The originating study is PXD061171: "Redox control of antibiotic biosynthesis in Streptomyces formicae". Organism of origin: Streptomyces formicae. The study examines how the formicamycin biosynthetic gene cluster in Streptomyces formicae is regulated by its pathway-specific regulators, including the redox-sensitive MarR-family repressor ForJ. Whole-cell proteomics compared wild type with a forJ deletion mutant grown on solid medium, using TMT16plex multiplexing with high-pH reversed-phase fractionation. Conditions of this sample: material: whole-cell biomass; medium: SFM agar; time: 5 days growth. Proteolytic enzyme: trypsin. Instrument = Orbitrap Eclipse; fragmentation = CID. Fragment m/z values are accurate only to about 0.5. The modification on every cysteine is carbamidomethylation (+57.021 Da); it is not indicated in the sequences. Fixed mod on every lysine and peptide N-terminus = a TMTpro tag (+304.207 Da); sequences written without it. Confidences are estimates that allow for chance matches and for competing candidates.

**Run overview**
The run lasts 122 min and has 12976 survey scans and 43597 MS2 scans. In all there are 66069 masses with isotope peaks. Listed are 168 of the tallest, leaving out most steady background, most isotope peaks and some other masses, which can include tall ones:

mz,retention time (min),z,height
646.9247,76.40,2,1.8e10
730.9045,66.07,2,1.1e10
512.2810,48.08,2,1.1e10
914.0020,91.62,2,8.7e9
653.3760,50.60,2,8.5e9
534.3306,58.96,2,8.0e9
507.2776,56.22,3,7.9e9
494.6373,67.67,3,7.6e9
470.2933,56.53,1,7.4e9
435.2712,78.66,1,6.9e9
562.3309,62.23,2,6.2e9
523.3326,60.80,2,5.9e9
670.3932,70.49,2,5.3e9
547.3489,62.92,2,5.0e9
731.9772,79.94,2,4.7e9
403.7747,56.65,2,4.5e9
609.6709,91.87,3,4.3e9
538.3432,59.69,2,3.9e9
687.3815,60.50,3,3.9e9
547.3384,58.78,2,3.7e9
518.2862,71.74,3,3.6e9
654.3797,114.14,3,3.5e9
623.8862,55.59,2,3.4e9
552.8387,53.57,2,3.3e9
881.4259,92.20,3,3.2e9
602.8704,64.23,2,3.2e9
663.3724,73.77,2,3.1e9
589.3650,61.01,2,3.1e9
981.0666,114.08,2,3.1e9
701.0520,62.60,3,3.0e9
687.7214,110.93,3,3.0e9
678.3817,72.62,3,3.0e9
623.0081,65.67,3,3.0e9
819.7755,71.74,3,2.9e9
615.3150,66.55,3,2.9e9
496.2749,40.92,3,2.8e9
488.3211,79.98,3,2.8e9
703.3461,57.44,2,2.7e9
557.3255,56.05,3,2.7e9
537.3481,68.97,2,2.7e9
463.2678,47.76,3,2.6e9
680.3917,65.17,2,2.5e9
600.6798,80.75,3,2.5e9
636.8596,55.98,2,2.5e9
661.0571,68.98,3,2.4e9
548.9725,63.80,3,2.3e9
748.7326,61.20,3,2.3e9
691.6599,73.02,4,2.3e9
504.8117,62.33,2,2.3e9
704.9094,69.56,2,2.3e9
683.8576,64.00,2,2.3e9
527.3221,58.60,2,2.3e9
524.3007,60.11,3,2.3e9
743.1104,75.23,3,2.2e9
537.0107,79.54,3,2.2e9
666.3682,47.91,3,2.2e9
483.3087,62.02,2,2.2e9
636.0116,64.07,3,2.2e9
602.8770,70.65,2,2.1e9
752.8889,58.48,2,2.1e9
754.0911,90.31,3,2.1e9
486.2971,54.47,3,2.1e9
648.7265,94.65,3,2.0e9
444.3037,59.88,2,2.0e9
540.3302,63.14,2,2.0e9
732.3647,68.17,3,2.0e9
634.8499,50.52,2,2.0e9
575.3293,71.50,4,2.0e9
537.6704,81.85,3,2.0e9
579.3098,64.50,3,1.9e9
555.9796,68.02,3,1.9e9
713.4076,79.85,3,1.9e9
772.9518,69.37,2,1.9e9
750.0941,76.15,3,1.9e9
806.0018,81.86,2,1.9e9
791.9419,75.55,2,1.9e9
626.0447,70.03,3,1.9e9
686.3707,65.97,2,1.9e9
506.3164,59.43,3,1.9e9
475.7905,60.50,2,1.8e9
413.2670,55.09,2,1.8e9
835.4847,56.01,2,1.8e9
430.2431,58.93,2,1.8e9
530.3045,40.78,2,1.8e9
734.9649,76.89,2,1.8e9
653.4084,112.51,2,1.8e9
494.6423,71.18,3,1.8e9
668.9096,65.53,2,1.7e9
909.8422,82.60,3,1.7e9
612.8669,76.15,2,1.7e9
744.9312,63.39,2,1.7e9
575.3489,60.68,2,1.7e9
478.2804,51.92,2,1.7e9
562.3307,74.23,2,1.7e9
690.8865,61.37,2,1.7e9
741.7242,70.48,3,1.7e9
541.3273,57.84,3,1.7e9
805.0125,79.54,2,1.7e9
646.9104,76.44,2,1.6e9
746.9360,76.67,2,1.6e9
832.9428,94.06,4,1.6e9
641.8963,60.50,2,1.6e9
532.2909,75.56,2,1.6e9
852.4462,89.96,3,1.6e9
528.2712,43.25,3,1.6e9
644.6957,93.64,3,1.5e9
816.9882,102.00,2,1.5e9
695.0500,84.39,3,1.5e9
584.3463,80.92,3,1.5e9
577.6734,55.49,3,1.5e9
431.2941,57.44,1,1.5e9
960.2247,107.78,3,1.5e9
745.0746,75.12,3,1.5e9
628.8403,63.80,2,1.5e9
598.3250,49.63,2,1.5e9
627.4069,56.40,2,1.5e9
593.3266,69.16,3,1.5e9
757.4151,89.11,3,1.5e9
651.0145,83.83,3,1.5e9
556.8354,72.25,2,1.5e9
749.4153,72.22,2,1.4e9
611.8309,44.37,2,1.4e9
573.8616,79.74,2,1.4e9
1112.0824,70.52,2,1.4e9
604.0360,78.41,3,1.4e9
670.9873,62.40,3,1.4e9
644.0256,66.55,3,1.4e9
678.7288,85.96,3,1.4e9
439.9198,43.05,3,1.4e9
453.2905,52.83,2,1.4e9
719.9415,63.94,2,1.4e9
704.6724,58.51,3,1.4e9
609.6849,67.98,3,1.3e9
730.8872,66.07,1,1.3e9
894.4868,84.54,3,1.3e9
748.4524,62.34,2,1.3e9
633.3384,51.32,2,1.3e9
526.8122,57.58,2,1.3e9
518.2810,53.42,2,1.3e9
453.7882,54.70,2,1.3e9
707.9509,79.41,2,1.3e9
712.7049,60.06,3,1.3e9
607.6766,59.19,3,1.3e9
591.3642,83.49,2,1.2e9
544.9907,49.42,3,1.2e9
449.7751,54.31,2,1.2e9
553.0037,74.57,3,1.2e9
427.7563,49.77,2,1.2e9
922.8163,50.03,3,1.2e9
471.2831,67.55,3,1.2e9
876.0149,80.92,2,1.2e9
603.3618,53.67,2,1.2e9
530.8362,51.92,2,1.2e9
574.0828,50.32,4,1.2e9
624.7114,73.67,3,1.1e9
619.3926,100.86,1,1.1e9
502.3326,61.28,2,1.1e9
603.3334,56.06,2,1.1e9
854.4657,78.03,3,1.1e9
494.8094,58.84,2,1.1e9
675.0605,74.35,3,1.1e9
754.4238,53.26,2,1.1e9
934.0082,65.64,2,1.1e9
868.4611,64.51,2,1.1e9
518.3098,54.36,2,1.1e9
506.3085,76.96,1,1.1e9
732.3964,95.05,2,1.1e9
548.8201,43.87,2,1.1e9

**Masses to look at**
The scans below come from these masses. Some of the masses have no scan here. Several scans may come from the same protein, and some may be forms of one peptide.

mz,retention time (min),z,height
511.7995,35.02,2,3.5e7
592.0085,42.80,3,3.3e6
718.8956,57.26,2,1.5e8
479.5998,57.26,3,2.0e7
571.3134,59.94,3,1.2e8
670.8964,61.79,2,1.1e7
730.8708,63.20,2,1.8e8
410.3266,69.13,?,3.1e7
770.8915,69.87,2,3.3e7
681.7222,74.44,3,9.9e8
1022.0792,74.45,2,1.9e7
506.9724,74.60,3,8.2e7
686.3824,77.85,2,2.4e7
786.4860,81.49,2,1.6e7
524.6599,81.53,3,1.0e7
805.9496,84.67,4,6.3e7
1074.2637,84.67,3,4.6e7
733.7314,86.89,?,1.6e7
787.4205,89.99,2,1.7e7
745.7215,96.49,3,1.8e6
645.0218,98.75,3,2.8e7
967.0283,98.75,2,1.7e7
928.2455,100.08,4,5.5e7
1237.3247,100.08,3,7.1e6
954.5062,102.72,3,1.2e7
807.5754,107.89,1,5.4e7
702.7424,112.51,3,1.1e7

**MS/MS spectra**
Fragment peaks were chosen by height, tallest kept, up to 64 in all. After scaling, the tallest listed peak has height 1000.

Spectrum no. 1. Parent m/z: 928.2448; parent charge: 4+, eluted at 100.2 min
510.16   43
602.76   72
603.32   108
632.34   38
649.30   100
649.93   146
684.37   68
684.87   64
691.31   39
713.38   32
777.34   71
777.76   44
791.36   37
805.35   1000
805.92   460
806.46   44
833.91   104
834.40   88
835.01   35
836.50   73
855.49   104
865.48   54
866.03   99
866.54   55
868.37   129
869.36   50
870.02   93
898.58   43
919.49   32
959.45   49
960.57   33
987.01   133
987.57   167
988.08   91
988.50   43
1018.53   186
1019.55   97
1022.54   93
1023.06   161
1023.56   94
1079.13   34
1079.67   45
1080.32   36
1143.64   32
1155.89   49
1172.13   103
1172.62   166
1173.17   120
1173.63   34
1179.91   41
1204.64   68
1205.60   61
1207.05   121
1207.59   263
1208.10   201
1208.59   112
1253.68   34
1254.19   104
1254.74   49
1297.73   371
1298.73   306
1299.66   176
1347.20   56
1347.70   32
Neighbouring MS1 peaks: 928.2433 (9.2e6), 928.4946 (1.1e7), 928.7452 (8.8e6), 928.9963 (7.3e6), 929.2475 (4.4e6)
Peptide: DDGVVEVWYGELADQKPQIDLVTDAVAR
Estimated confidence: fairly high, 90%
Protein: Ferric nitrobindin-like protein (KY5_3785c, A0A291QBG2)
Matched peaks: 632.34 = y6 | 649.30 = y12(2+) | 691.31 = b4 | 713.38 = y7-18 | 919.49 = b6 | 959.45 = y9 | 960.57 = y9 13C | 987.01 = y15(2+) | 1018.53 = b7 | 1019.55 = b7 13C | 1023.06 = y16(2+) | 1079.13 = y17(2+) | 1143.64 = y18(2+) | 1172.62 = y19(2+) | 1204.64 = b8 | 1205.60 = b8 13C | 1207.59 = b16(2+) | 1253.68 = y20(2+) | 1297.73 = y12 | 1298.73 = y12 13C

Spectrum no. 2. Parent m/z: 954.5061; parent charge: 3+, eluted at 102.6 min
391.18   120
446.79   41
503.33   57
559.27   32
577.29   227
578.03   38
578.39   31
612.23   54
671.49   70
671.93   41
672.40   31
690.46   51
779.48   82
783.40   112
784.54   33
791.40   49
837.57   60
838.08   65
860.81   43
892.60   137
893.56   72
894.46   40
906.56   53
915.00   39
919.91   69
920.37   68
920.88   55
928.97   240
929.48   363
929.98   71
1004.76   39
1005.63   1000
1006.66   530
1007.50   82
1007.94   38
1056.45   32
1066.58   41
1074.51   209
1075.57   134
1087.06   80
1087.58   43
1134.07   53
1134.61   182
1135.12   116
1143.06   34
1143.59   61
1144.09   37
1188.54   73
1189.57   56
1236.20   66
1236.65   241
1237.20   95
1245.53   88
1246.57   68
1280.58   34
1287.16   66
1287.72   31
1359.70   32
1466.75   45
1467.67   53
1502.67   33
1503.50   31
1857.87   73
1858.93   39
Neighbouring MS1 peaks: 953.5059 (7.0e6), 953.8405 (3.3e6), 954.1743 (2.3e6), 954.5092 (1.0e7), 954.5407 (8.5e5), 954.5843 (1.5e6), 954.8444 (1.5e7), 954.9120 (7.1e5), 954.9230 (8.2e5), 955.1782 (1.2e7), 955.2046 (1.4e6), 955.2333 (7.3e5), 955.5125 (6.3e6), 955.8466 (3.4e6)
Peptide: FVVELIPGTVEQGNPADTLWTDR
Estimated confidence: high, 99%
Protein: Lipoprotein (KY5_1924c, A0A291Q5Q7)
Matched peaks: 391.18 = y3 | 559.27 = y4-18 | 577.29 = y4 | 690.46 = y5 | 779.48 = b4 | 791.40 = y6 | 837.57 = b13(2+) | 892.60 = b5 | 893.56 = b5 13C | 906.56 = y7 | 919.91 = y17-18(2+) | 928.97 = y17(2+) | 1005.63 = b6 | 1006.66 = b6 13C | 1056.45 = y9-18 | 1074.51 = y9 | 1075.57 = y9 13C | 1087.06 = b18(2+) | 1134.07 = b19-18(2+) | 1143.06 = b19(2+) | 1188.54 = y10 | 1189.57 = y10 13C | 1236.65 = b20(2+) | 1245.53 = y11 | 1246.57 = y11 13C | 1359.70 = b10 | 1502.67 = y13 | 1503.50 = y13 13C

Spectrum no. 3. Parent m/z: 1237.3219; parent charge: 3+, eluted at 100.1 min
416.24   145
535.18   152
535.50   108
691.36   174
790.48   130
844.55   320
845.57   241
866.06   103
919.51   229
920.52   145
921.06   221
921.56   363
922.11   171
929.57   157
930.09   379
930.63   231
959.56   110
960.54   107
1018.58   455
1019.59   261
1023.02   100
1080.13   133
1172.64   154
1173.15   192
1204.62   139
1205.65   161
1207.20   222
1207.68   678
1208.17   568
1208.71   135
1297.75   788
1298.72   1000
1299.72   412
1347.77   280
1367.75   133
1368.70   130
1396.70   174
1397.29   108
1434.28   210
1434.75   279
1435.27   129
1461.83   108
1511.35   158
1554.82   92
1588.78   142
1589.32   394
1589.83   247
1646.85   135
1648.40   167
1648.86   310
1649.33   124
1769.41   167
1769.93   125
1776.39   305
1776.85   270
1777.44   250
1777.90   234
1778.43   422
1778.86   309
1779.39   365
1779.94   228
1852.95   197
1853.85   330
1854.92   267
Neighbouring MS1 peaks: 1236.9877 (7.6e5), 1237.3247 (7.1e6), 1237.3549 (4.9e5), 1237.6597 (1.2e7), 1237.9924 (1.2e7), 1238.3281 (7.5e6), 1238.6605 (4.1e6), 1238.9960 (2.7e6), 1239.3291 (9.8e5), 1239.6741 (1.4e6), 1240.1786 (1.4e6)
Same neutral mass as scan 1, at another charge and at about the same time. The peaks in common include that scan's b6, b7, b8, b16(2+), y9, y12, y16(2+) and y19(2+).
Peptide: DDGVVEVWYGELADQKPQIDLVTDAVAR
Estimated confidence: fairly high, 90%
Protein: Ferric nitrobindin-like protein (KY5_3785c, A0A291QBG2)
Matched peaks: 416.24 = y4 | 535.18 = b2 | 691.36 = b4 | 790.48 = b5 | 844.55 = y8 | 919.51 = b6 | 920.52 = b6 13C | 929.57 = y14(2+) | 959.56 = y9 | 1018.58 = b7 | 1019.59 = b7 13C | 1023.02 = y16(2+) | 1172.64 = y19(2+) | 1204.62 = b8 | 1207.20 = b16(2+) | 1297.75 = y12 | 1367.75 = b9 | 1368.70 = b9 13C | 1396.70 = y22(2+) or a10 | 1588.78 = y26(2+) | 1648.86 = b12-18 | 1852.95 = b14

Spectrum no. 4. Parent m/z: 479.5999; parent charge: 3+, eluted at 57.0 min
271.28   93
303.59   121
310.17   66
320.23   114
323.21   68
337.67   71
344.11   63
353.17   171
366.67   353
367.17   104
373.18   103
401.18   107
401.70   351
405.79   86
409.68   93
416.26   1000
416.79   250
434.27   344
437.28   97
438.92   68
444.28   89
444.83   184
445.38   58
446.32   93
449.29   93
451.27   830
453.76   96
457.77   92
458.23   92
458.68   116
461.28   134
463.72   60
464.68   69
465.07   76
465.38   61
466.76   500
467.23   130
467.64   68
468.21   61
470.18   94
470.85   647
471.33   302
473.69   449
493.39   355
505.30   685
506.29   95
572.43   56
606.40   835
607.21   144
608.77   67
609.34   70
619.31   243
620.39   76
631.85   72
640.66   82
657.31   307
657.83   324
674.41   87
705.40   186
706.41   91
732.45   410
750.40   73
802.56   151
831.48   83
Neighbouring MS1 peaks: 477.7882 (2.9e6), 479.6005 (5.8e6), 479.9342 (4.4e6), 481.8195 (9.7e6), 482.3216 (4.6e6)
Peptide: NAELVTACVR
Estimated confidence: high, 99%
Protein: SD-repeat containing protein B domain-containing protein (KY5_0206c, A0A291Q152)
Matched peaks: 303.59 = y5(2+) | 353.17 = y6(2+) | 409.68 = y7(2+) | 416.26 = b5(2+) or y3-18 | 434.27 = y3 | 457.77 = b6-18(2+) | 465.38 = y8-18(2+) | 466.76 = b6(2+) | 473.69 = p-18(3+) | 493.39 = b7-18(2+) | 505.30 = y4 | 506.29 = y4 13C | 606.40 = y5 | 607.21 = y5 13C | 619.31 = b3 | 620.39 = b3 13C | 631.85 = b9(2+) | 705.40 = y6 | 706.41 = y6 13C | 732.45 = b4 | 831.48 = b5

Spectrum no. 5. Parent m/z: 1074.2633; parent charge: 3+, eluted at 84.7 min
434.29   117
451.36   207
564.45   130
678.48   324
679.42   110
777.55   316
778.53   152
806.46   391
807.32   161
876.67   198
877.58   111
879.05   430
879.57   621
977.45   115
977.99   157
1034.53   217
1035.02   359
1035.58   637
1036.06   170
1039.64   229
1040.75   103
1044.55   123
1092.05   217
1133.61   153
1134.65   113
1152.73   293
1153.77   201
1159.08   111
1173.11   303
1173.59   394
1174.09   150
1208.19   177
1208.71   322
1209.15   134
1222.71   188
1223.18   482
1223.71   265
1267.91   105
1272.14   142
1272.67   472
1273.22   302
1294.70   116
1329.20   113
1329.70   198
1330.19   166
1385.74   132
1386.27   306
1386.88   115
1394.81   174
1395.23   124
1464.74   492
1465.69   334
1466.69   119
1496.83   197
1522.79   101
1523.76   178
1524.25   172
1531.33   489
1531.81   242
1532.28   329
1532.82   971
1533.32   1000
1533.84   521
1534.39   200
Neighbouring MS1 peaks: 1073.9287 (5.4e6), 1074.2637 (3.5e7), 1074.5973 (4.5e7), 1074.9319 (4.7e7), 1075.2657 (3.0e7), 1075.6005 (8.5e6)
Peptide: ESLGDVEVSEDGKDLYVVNLK
Estimated confidence: high, 99%
Protein: SD-repeat containing protein B domain-containing protein (KY5_0206c, A0A291Q152)
Matched peaks: 434.29 = b1 | 451.36 = y1 | 564.45 = y2 | 678.48 = y3 | 679.42 = y3 13C | 777.55 = y4 | 778.53 = y4 13C | 806.46 = b5 | 807.32 = b5 13C | 876.67 = y5 | 877.58 = y5 13C | 879.05 = y10(2+) | 977.99 = b13(2+) | 1034.53 = b7 | 1035.02 = b14(2+) | 1039.64 = y6 | 1040.75 = y6 13C | 1044.55 = y13(2+) | 1092.05 = b15(2+) | 1133.61 = b8 | 1134.65 = b8 13C | 1152.73 = y7 | 1153.77 = y7 13C | 1159.08 = y15(2+) | 1173.59 = b16(2+) | 1208.19 = y16(2+) | 1222.71 = b17(2+) | 1267.91 = y8 | 1272.67 = b18(2+) | 1294.70 = y18(2+) | 1329.20 = b19(2+) | 1464.74 = b11 | 1465.69 = b11 13C

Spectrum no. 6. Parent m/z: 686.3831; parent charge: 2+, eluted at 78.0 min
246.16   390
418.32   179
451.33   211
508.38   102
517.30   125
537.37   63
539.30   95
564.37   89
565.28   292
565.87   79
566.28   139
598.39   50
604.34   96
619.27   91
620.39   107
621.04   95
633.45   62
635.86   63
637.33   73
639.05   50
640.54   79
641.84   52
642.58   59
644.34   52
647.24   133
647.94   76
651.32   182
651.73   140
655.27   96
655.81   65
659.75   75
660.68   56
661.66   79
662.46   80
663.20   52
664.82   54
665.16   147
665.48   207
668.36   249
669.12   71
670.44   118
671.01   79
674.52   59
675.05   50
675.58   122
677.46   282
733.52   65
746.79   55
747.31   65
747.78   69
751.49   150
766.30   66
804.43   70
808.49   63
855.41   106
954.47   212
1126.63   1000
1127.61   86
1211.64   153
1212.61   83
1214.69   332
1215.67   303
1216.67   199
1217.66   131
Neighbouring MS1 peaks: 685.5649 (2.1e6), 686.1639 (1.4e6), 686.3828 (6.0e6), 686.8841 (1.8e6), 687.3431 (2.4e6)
Peptide: LVSFPYDAR
Estimated confidence: high, 98%
Protein: SD-repeat containing protein B domain-containing protein (KY5_0206c, A0A291Q152)
Matched peaks: 246.16 = y2 | 418.32 = b1 | 517.30 = b2 | 604.34 = b3 | 677.46 = p-18(2+) | 733.52 = b4-18 | 751.49 = b4 | 855.41 = y7 | 954.47 = y8 | 1126.63 = b7 | 1127.61 = b7 13C

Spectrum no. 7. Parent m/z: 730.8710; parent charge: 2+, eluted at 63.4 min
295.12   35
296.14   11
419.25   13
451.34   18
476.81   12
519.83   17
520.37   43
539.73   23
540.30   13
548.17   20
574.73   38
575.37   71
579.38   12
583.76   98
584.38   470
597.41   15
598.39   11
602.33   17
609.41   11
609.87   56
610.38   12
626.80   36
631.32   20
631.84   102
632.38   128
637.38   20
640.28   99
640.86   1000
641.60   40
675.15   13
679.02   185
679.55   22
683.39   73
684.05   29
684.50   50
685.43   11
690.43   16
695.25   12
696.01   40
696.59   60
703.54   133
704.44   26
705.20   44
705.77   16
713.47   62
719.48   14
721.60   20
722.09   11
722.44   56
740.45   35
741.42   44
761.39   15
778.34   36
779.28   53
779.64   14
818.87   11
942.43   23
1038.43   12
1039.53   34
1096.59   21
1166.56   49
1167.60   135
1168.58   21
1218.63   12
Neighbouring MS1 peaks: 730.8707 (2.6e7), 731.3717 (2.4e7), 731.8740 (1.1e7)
Peptide: GSAYGPGGSGAIY
Estimated confidence: fairly high, 85%
Lower-ranked matches: another sequence or form - very low, 15%
Protein: SD-repeat containing protein B domain-containing protein (KY5_0206c, A0A291Q152)
Matched peaks: 295.12 = y2 | 520.37 = b3 | 683.39 = b4 | 740.45 = b5 | 778.34 = y9 | 1166.56 = b11

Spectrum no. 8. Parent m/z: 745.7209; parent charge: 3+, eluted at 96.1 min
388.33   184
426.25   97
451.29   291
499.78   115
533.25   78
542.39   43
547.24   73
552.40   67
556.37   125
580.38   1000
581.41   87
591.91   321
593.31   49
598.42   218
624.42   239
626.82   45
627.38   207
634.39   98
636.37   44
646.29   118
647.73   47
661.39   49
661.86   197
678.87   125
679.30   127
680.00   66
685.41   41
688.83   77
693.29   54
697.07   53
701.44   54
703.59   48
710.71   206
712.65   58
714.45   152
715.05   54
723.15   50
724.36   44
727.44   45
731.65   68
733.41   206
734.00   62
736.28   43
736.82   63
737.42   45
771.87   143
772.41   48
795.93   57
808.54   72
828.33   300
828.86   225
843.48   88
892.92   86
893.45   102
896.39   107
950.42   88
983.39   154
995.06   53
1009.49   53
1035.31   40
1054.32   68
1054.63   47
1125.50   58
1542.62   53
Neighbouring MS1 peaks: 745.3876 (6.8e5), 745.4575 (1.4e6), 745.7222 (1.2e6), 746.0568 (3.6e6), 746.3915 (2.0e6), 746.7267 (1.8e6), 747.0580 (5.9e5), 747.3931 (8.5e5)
Peptide: not identified

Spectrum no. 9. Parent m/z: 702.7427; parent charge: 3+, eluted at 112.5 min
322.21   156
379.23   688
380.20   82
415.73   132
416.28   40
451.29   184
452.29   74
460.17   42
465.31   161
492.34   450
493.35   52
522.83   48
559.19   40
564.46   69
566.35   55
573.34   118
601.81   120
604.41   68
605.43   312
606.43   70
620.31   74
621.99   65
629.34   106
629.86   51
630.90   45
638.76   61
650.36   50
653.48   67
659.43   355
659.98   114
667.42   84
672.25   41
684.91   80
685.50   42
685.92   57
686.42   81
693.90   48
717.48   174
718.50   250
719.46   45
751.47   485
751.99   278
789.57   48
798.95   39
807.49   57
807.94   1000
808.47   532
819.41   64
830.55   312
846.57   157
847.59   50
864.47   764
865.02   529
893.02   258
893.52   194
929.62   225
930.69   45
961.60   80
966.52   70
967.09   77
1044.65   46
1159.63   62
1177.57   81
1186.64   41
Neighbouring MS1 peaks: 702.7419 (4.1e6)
Peptide: LADIIVDTDGALILGFR
Estimated confidence: high, 99%
Protein: SD-repeat containing protein B domain-containing protein (KY5_0206c, A0A291Q152)
Matched peaks: 322.21 = y2 | 379.23 = y3 | 380.20 = y3 13C | 465.31 = b6(2+) | 492.34 = y4 | 493.35 = y4 13C | 564.46 = b8-18(2+) | 573.34 = b8(2+) | 604.41 = b3 | 605.43 = y5 | 606.43 = y5 13C | 621.99 = b9-18(2+) | 650.36 = b10-18(2+) | 659.43 = b10(2+) | 717.48 = b4 | 718.50 = y6 | 719.46 = y6 13C | 751.47 = b12(2+) | 789.57 = y7 | 798.95 = b13-18(2+) | 807.94 = b13(2+) | 830.55 = b5 | 846.57 = y8 | 847.59 = y8 13C | 864.47 = b14(2+) | 893.02 = b15(2+) | 929.62 = b6 | 930.69 = b6 13C | 961.60 = y9 | 1044.65 = b7 | 1159.63 = y11-18 | 1177.57 = y11

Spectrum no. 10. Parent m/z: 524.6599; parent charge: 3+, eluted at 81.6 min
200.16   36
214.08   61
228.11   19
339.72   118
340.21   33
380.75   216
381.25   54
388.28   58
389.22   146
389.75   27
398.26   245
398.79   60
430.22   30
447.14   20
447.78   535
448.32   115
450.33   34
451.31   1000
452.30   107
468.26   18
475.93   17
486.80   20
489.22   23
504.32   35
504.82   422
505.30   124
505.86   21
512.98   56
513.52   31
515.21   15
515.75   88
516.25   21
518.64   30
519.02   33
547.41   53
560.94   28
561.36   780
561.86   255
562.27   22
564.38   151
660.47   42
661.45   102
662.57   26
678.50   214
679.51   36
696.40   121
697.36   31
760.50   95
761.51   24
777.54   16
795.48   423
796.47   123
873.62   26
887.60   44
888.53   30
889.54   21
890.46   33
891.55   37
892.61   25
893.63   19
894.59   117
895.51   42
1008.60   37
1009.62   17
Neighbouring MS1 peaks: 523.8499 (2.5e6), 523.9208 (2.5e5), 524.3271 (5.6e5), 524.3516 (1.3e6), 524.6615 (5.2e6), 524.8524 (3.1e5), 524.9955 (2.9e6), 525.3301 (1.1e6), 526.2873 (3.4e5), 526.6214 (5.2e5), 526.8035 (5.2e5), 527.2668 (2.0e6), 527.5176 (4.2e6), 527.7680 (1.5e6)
Against scan 5, this peptide measures about 1648.81 Da lighter. Shared peaks include scan 5's y1, y2, y3 and y4. Shifted by that mass, divided by the ion's charge: scan 5's b17(2+) to 398.26 (b4(2+) here), b18(2+) to 447.78 (b5(2+) here), b19(2+) to 504.82 (b6(2+) here).
Peptide: DLYVVNLK
Estimated confidence: high, 99%
Protein: SD-repeat containing protein B domain-containing protein (KY5_0206c, A0A291Q152)
Matched peaks: 339.72 = y3(2+) | 380.75 = y4-17(2+) or y4-18(2+) | 389.22 = y4(2+) or b4-18(2+) | 398.26 = b4(2+) | 447.78 = b5(2+) | 451.31 = y1 | 452.30 = y1 13C | 504.82 = b6(2+) | 547.41 = y2-17 | 561.36 = b7(2+) | 564.38 = y2 | 660.47 = y3-18 | 661.45 = y3-17 | 662.57 = y3-17 13C | 678.50 = y3 | 679.51 = y3 13C | 696.40 = b3 | 697.36 = b3 13C | 760.50 = y4-17 | 761.51 = y4-17 13C | 777.54 = y4 | 795.48 = b4 | 796.47 = b4 13C | 894.59 = b5 | 895.51 = b5 13C | 1008.60 = b6 | 1009.62 = b6 13C

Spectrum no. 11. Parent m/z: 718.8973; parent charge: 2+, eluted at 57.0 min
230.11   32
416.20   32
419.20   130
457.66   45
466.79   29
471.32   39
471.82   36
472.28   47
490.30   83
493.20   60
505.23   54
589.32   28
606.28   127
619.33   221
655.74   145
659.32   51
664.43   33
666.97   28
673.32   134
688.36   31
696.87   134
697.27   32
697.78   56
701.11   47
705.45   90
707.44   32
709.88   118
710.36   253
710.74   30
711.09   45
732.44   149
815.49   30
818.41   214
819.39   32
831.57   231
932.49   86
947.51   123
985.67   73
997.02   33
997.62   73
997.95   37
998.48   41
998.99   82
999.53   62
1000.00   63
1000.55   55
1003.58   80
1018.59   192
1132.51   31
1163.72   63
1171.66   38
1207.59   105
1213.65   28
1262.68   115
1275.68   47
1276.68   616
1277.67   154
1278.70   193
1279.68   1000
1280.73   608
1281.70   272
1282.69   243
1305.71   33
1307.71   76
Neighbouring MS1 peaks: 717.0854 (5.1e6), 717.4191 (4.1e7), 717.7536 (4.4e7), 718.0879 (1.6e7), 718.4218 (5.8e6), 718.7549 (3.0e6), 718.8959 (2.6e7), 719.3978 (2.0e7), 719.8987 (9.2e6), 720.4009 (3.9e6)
The same neutral mass as scan 4, at another charge and at about the same time. The peaks in common include scan 4's b3, b4, b5, y4, y5 and y6.
Peptide: NAELVTACVR
Estimated confidence: high, 99%
Protein: SD-repeat containing protein B domain-containing protein (KY5_0206c, A0A291Q152)
Matched peaks: 416.20 = y3-18 | 419.20 = b1 | 472.28 = b2-18 | 490.30 = b2 | 505.23 = y4 | 589.32 = y5-17 | 606.28 = y5 | 619.33 = b3 | 688.36 = y6-17 | 705.45 = y6 | 709.88 = p-18(2+) | 732.44 = b4 | 818.41 = y7 | 819.39 = y7 13C | 831.57 = b5 | 932.49 = b6 | 947.51 = y8 | 985.67 = b7-18 | 1003.58 = b7 | 1018.59 = y9 | 1163.72 = b8 | 1262.68 = b9

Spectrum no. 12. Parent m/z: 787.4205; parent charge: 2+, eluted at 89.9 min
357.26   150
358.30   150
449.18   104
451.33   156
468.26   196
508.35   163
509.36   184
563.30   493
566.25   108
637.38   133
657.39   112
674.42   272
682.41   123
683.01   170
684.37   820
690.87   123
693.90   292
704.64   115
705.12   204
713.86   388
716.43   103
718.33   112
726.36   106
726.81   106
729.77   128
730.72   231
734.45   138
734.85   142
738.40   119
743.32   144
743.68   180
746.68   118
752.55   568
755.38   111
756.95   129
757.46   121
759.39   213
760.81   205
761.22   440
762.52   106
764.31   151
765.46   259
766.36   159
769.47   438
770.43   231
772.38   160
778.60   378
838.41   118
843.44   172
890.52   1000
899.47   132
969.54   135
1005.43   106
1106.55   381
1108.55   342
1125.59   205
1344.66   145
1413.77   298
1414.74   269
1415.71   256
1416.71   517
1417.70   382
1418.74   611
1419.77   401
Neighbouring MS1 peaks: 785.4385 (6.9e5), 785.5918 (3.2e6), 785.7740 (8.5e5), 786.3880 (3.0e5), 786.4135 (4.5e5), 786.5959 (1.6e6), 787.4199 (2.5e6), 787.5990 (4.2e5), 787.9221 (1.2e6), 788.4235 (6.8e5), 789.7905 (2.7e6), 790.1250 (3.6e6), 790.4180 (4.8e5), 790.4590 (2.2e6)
Peptide: YTDATIRPWF
Estimated confidence: high, 99%
Protein: Lipoprotein (KY5_1924c, A0A291Q5Q7)
Matched peaks: 449.18 = y3 | 468.26 = b1 | 563.30 = b7(2+) | 684.37 = b3 | 718.33 = y5 | 755.38 = b4 | 778.60 = p-18(2+) | 838.41 = b5-18 | 890.52 = y7 | 969.54 = b6 | 1005.43 = y8 | 1106.55 = y9 | 1108.55 = b7-17 | 1125.59 = b7

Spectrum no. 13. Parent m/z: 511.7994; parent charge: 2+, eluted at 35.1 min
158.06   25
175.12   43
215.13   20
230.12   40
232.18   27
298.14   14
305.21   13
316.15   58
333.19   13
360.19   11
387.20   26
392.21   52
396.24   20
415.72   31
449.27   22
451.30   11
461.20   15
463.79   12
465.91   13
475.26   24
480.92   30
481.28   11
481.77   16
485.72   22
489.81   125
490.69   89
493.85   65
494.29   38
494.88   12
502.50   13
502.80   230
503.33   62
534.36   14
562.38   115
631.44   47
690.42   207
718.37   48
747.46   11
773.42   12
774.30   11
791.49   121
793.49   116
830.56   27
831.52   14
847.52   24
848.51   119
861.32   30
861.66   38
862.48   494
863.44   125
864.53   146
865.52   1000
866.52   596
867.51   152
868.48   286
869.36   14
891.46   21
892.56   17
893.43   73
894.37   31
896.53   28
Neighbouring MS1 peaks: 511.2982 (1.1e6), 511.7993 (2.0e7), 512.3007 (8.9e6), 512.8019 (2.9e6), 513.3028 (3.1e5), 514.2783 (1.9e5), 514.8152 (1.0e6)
Peptide: SGLQTGR
Estimated confidence: high, 99%
Protein: SD-repeat containing protein B domain-containing protein (KY5_0206c, A0A291Q152)
Matched peaks: 158.06 = y1-17 | 175.12 = y1 | 215.13 = y2-17 | 232.18 = y2 | 333.19 = y3 | 392.21 = b1 | 449.27 = b2 | 502.80 = p-18(2+) | 562.38 = b3 | 631.44 = y6 | 690.42 = b4 | 791.49 = b5 | 830.56 = b6-18 | 848.51 = b6

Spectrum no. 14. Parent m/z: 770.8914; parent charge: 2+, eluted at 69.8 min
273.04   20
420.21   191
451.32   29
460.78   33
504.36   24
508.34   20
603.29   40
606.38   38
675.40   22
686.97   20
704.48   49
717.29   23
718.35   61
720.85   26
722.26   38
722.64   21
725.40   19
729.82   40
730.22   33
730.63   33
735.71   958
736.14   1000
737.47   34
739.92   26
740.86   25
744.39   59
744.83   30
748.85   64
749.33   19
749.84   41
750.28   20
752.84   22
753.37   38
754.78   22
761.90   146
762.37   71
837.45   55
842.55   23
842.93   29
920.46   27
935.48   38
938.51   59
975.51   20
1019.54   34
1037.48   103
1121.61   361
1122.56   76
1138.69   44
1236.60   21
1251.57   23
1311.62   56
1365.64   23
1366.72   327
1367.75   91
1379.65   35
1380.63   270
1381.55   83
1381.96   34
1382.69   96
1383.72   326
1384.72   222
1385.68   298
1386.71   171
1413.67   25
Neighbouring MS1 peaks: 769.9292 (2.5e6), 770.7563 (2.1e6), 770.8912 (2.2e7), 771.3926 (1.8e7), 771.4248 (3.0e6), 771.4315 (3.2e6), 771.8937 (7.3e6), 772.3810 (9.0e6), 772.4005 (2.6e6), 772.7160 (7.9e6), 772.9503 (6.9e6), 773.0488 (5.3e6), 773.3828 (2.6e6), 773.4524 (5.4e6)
Peptide: DWCATVTLDR
Estimated confidence: high, 99%
Protein: FAD dependent oxidoreductase (KY5_3707, A0A291QB92)
Matched peaks: 420.21 = b1 | 504.36 = y4 | 606.38 = b2 | 704.48 = y6 | 761.90 = p-18(2+) | 837.45 = b4 | 920.46 = b5-18 | 935.48 = y8 | 938.51 = b5 | 1019.54 = b6-18 | 1037.48 = b6 | 1121.61 = y9 | 1122.56 = y9 13C | 1138.69 = b7 | 1251.57 = b8 | 1366.72 = b9 | 1367.75 = b9 13C

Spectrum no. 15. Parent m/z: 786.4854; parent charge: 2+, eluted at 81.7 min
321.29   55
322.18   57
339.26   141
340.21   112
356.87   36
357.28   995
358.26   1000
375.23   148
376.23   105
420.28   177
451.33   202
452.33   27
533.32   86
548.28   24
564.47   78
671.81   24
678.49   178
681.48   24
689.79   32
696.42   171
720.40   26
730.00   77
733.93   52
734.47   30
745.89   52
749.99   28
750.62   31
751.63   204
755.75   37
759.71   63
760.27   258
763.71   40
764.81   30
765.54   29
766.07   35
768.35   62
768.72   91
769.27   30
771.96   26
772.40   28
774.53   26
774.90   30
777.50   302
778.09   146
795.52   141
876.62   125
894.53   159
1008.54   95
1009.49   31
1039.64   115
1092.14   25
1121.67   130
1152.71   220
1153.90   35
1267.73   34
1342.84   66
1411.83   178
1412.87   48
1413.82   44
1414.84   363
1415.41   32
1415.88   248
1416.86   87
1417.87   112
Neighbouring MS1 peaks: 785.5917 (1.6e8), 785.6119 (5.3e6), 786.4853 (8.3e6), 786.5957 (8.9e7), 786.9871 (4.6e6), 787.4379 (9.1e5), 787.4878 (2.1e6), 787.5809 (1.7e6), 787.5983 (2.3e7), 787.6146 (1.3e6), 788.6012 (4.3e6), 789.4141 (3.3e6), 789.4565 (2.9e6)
The same neutral mass as scan 10, at another charge and at about the same time. Shared peaks include that scan's b3, b4, b5, b6, y1, y2 and y3.
Peptide: DLYVVNLK
Estimated confidence: high, 99%
Protein: SD-repeat containing protein B domain-containing protein (KY5_0206c, A0A291Q152)
Matched peaks: 420.28 = b1 | 451.33 = y1 | 452.33 = y1 13C | 533.32 = b2 | 564.47 = y2 | 678.49 = y3 | 696.42 = b3 | 795.52 = b4 | 876.62 = y5 | 894.53 = b5 | 1008.54 = b6 | 1009.49 = b6 13C | 1039.64 = y6 | 1121.67 = b7 | 1152.71 = y7 | 1153.90 = y7 13C

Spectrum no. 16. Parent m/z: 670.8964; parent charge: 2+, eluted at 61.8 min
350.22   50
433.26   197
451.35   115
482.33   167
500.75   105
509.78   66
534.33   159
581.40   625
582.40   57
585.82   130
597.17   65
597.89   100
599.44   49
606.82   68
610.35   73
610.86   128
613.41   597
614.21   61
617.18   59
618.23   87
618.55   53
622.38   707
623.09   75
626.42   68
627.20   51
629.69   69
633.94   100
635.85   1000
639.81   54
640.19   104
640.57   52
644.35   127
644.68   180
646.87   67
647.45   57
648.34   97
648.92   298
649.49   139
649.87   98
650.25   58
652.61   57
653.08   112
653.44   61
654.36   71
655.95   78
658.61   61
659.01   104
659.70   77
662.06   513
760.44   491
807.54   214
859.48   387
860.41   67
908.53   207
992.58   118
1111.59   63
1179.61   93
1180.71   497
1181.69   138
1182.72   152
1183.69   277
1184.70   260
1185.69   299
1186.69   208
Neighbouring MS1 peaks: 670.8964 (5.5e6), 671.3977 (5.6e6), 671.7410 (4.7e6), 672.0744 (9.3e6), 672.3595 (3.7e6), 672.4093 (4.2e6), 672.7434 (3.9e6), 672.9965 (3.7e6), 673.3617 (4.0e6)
Peptide: QTPEVPLRP
Estimated confidence: high, 98%
Protein: Ferric nitrobindin-like protein (KY5_3785c, A0A291QBG2)
Matched peaks: 433.26 = b1 | 482.33 = y4 | 534.33 = b2 | 581.40 = y5 | 582.40 = y5 13C | 613.41 = b3-18 or b8(2+) | 662.06 = p-18(2+) | 760.44 = b4 | 807.54 = y7 | 859.48 = b5 | 860.41 = b5 13C | 908.53 = y8

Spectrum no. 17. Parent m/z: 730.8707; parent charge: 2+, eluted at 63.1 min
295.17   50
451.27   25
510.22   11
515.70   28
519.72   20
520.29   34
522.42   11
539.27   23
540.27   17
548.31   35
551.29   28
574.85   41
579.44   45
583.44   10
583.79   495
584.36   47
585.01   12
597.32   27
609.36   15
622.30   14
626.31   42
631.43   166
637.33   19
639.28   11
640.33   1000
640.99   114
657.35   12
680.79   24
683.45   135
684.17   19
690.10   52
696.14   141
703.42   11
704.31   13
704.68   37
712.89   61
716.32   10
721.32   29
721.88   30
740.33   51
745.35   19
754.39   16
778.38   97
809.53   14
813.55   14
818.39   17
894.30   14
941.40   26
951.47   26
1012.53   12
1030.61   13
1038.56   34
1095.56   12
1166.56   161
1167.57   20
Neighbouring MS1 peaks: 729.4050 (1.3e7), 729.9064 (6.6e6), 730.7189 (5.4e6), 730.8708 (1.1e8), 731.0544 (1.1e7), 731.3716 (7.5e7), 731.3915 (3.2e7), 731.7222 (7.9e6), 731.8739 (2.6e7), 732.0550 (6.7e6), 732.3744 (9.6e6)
The same precursor as scan 7 and at about the same time. Shared peaks include scan 7's b3, b4, b5, b11, y2 and y9.
Peptide: GSAYGPGGSGAIY
Estimated confidence: high, 99%
Protein: SD-repeat containing protein B domain-containing protein (KY5_0206c, A0A291Q152)
Matched peaks: 295.17 = y2 | 510.22 = y5 | 520.29 = b3 | 683.45 = b4 | 721.32 = y8 | 721.88 = p-18(2+) | 740.33 = b5 | 778.38 = y9 | 941.40 = y10 | 951.47 = b8 | 1038.56 = b9 | 1095.56 = b10 | 1166.56 = b11 | 1167.57 = b11 13C

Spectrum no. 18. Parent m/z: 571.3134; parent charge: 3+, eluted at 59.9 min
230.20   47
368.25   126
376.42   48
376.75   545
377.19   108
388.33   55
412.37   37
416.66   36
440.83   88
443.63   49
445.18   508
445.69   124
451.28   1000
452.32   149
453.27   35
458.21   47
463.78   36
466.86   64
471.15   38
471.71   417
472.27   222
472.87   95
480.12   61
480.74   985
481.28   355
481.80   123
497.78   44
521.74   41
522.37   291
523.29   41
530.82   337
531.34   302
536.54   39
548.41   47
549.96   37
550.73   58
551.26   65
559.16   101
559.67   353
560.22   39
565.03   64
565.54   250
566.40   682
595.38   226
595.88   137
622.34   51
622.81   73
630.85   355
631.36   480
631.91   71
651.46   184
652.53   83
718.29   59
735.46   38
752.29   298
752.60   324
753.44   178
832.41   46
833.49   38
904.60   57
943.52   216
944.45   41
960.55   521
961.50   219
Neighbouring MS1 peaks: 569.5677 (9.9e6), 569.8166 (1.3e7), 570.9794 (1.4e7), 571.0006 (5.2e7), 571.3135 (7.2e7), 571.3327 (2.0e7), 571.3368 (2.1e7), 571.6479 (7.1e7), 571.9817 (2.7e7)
Peptide: EVNANGAWDK
Estimated confidence: high, 99%
Protein: SD-repeat containing protein B domain-containing protein (KY5_0206c, A0A291Q152)
Matched peaks: 376.75 = y3(2+) | 412.37 = y4(2+) | 440.83 = y5(2+) | 445.18 = b6(2+) | 451.28 = y1 | 452.32 = y1 13C | 471.71 = b7-18(2+) | 480.74 = b7(2+) | 497.78 = y6(2+) | 548.41 = y2-18 | 566.40 = y2 | 631.36 = b9(2+) | 735.46 = y3-17 | 752.60 = y3 | 753.44 = y3 13C | 832.41 = b5 | 943.52 = b7-17 | 944.45 = b7-17 13C | 960.55 = b7 | 961.50 = b7 13C

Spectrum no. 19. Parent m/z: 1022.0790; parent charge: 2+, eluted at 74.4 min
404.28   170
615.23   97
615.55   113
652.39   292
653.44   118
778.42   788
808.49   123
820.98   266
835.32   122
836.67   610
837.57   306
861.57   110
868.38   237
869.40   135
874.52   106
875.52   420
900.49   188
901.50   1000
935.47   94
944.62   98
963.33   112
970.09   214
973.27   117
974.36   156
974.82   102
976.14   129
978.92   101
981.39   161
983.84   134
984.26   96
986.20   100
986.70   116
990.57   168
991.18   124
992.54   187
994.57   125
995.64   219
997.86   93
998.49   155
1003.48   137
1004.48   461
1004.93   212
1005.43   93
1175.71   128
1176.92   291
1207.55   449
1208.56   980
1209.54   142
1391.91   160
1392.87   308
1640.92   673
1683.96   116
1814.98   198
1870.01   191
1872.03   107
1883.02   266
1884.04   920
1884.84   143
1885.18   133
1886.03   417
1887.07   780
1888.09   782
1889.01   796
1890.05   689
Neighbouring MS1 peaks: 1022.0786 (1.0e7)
Peptide: VKPLESESGFWR
Estimated confidence: fairly high, 90%
Protein: Ferric nitrobindin-like protein (KY5_3785c, A0A291QBG2)
Matched peaks: 404.28 = b1 | 652.39 = y5 | 653.44 = y5 13C | 808.49 = a2 | 836.67 = b2 | 837.57 = b2 13C | 868.38 = y7 | 869.40 = y7 13C | 1175.71 = b5 | 1207.55 = y10 | 1391.91 = b7

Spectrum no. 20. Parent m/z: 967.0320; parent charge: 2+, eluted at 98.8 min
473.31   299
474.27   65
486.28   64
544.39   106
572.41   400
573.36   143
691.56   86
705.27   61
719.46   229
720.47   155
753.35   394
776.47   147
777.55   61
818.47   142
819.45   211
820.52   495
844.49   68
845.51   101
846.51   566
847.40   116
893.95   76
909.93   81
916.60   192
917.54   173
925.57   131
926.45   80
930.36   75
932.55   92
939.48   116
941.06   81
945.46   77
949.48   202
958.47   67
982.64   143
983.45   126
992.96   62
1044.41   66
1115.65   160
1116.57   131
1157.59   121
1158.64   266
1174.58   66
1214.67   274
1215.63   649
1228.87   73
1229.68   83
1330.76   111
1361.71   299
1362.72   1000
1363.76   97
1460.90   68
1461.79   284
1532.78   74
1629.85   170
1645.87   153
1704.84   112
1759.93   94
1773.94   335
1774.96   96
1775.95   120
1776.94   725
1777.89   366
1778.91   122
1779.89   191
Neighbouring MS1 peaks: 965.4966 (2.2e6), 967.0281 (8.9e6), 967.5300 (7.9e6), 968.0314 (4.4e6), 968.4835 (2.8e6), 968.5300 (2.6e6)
Peptide: PAVFGPLELTWENR
Estimated confidence: high, 99%
Protein: SD-repeat containing protein B domain-containing protein (KY5_0206c, A0A291Q152)
Matched peaks: 473.31 = b2 | 544.39 = a3 | 572.41 = b3 | 573.36 = b3 13C | 705.27 = y5 | 719.46 = b4 | 776.47 = b5 | 777.55 = b5 13C | 818.47 = y6 | 845.51 = a6 | 930.36 = y7-17 | 1115.65 = b8 | 1116.57 = b8 13C | 1157.59 = y9 | 1214.67 = y10 | 1228.87 = b9 | 1361.71 = y11 | 1460.90 = y12

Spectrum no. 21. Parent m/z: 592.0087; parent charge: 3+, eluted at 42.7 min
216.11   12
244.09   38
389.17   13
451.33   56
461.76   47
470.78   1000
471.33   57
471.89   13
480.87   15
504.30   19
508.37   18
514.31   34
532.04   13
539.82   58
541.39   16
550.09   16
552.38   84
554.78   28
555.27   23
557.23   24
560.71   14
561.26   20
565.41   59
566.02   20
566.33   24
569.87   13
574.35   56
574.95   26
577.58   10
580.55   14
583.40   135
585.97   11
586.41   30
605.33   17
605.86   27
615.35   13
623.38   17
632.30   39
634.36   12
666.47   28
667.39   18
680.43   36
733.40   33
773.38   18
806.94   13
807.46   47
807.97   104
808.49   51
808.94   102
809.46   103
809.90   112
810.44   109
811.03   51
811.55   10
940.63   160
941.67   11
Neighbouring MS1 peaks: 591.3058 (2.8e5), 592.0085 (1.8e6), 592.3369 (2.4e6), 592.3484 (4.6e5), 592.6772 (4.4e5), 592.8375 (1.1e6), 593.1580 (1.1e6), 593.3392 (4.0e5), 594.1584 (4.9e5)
Peptide: RTAASGPYTGGK
Estimated confidence: medium, 65%
Lower-ranked matches: another sequence or form - very low, 35%
Protein: Ferric nitrobindin-like protein (KY5_3785c, A0A291QBG2), if the peptide is right
Matched peaks: 451.33 = y1 | 554.78 = b8(2+) | 565.41 = y3 | 666.47 = y4

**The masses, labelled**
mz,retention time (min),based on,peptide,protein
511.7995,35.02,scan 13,SGLQTGR,SD-repeat containing protein B domain-containing protein (A0A291Q152)
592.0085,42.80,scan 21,RTAASGPYTGGK (uncertain),"Ferric nitrobindin-like protein (A0A291QBG2), if the peptide is right"
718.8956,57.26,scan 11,NAELVTACVR,SD-repeat containing protein B domain-containing protein (A0A291Q152)
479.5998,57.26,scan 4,NAELVTACVR,SD-repeat containing protein B domain-containing protein (A0A291Q152)
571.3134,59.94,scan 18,EVNANGAWDK,SD-repeat containing protein B domain-containing protein (A0A291Q152)
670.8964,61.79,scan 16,QTPEVPLRP,Ferric nitrobindin-like protein (A0A291QBG2)
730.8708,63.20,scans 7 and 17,GSAYGPGGSGAIY,SD-repeat containing protein B domain-containing protein (A0A291Q152)
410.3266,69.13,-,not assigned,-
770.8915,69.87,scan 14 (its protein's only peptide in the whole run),DWCATVTLDR,FAD dependent oxidoreductase (A0A291QB92) (rests on one peptide)
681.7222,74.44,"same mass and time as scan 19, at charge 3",VKPLESESGFWR,Ferric nitrobindin-like protein (A0A291QBG2)
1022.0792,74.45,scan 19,VKPLESESGFWR,Ferric nitrobindin-like protein (A0A291QBG2)
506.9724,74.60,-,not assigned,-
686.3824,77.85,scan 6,LVSFPYDAR,SD-repeat containing protein B domain-containing protein (A0A291Q152)
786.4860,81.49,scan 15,DLYVVNLK,SD-repeat containing protein B domain-containing protein (A0A291Q152)
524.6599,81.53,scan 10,DLYVVNLK,SD-repeat containing protein B domain-containing protein (A0A291Q152)
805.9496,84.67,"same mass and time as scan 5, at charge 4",ESLGDVEVSEDGKDLYVVNLK,SD-repeat containing protein B domain-containing protein (A0A291Q152)
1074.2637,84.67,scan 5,ESLGDVEVSEDGKDLYVVNLK,SD-repeat containing protein B domain-containing protein (A0A291Q152)
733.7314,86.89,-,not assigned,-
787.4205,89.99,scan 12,YTDATIRPWF,Lipoprotein (A0A291Q5Q7)
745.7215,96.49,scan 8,not assigned,-
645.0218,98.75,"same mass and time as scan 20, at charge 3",PAVFGPLELTWENR,SD-repeat containing protein B domain-containing protein (A0A291Q152)
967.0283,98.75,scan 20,PAVFGPLELTWENR,SD-repeat containing protein B domain-containing protein (A0A291Q152)
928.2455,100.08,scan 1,DDGVVEVWYGELADQKPQIDLVTDAVAR,Ferric nitrobindin-like protein (A0A291QBG2)
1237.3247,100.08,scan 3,DDGVVEVWYGELADQKPQIDLVTDAVAR,Ferric nitrobindin-like protein (A0A291QBG2)
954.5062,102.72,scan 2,FVVELIPGTVEQGNPADTLWTDR,Lipoprotein (A0A291Q5Q7)
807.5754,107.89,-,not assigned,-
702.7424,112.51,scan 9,LADIIVDTDGALILGFR,SD-repeat containing protein B domain-containing protein (A0A291Q152)

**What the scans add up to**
- Scans 1, 3, 16 and 19: 3 peptides of Ferric nitrobindin-like protein (KY5_3785c, A0A291QBG2). These scans cover residues 68-79, 93-120 and 148-156 of its 190 residues. Scan 21 may belong here too.
- Scans 2 and 12: 2 peptides of Lipoprotein (KY5_1924c, A0A291Q5Q7). These scans cover residues 208-230 and 266-275 of its 357 residues.
- Scans 4, 5, 6, 7, 9, 10, 11, 13, 15, 17, 18 and 20: 9 peptides of SD-repeat containing protein B domain-containing protein (KY5_0206c, A0A291Q152). These scans cover residues 57-66, 171-180, 194-202, 241-253, 293-313, 446-462, 766-772 and 815-828 of its 953 residues.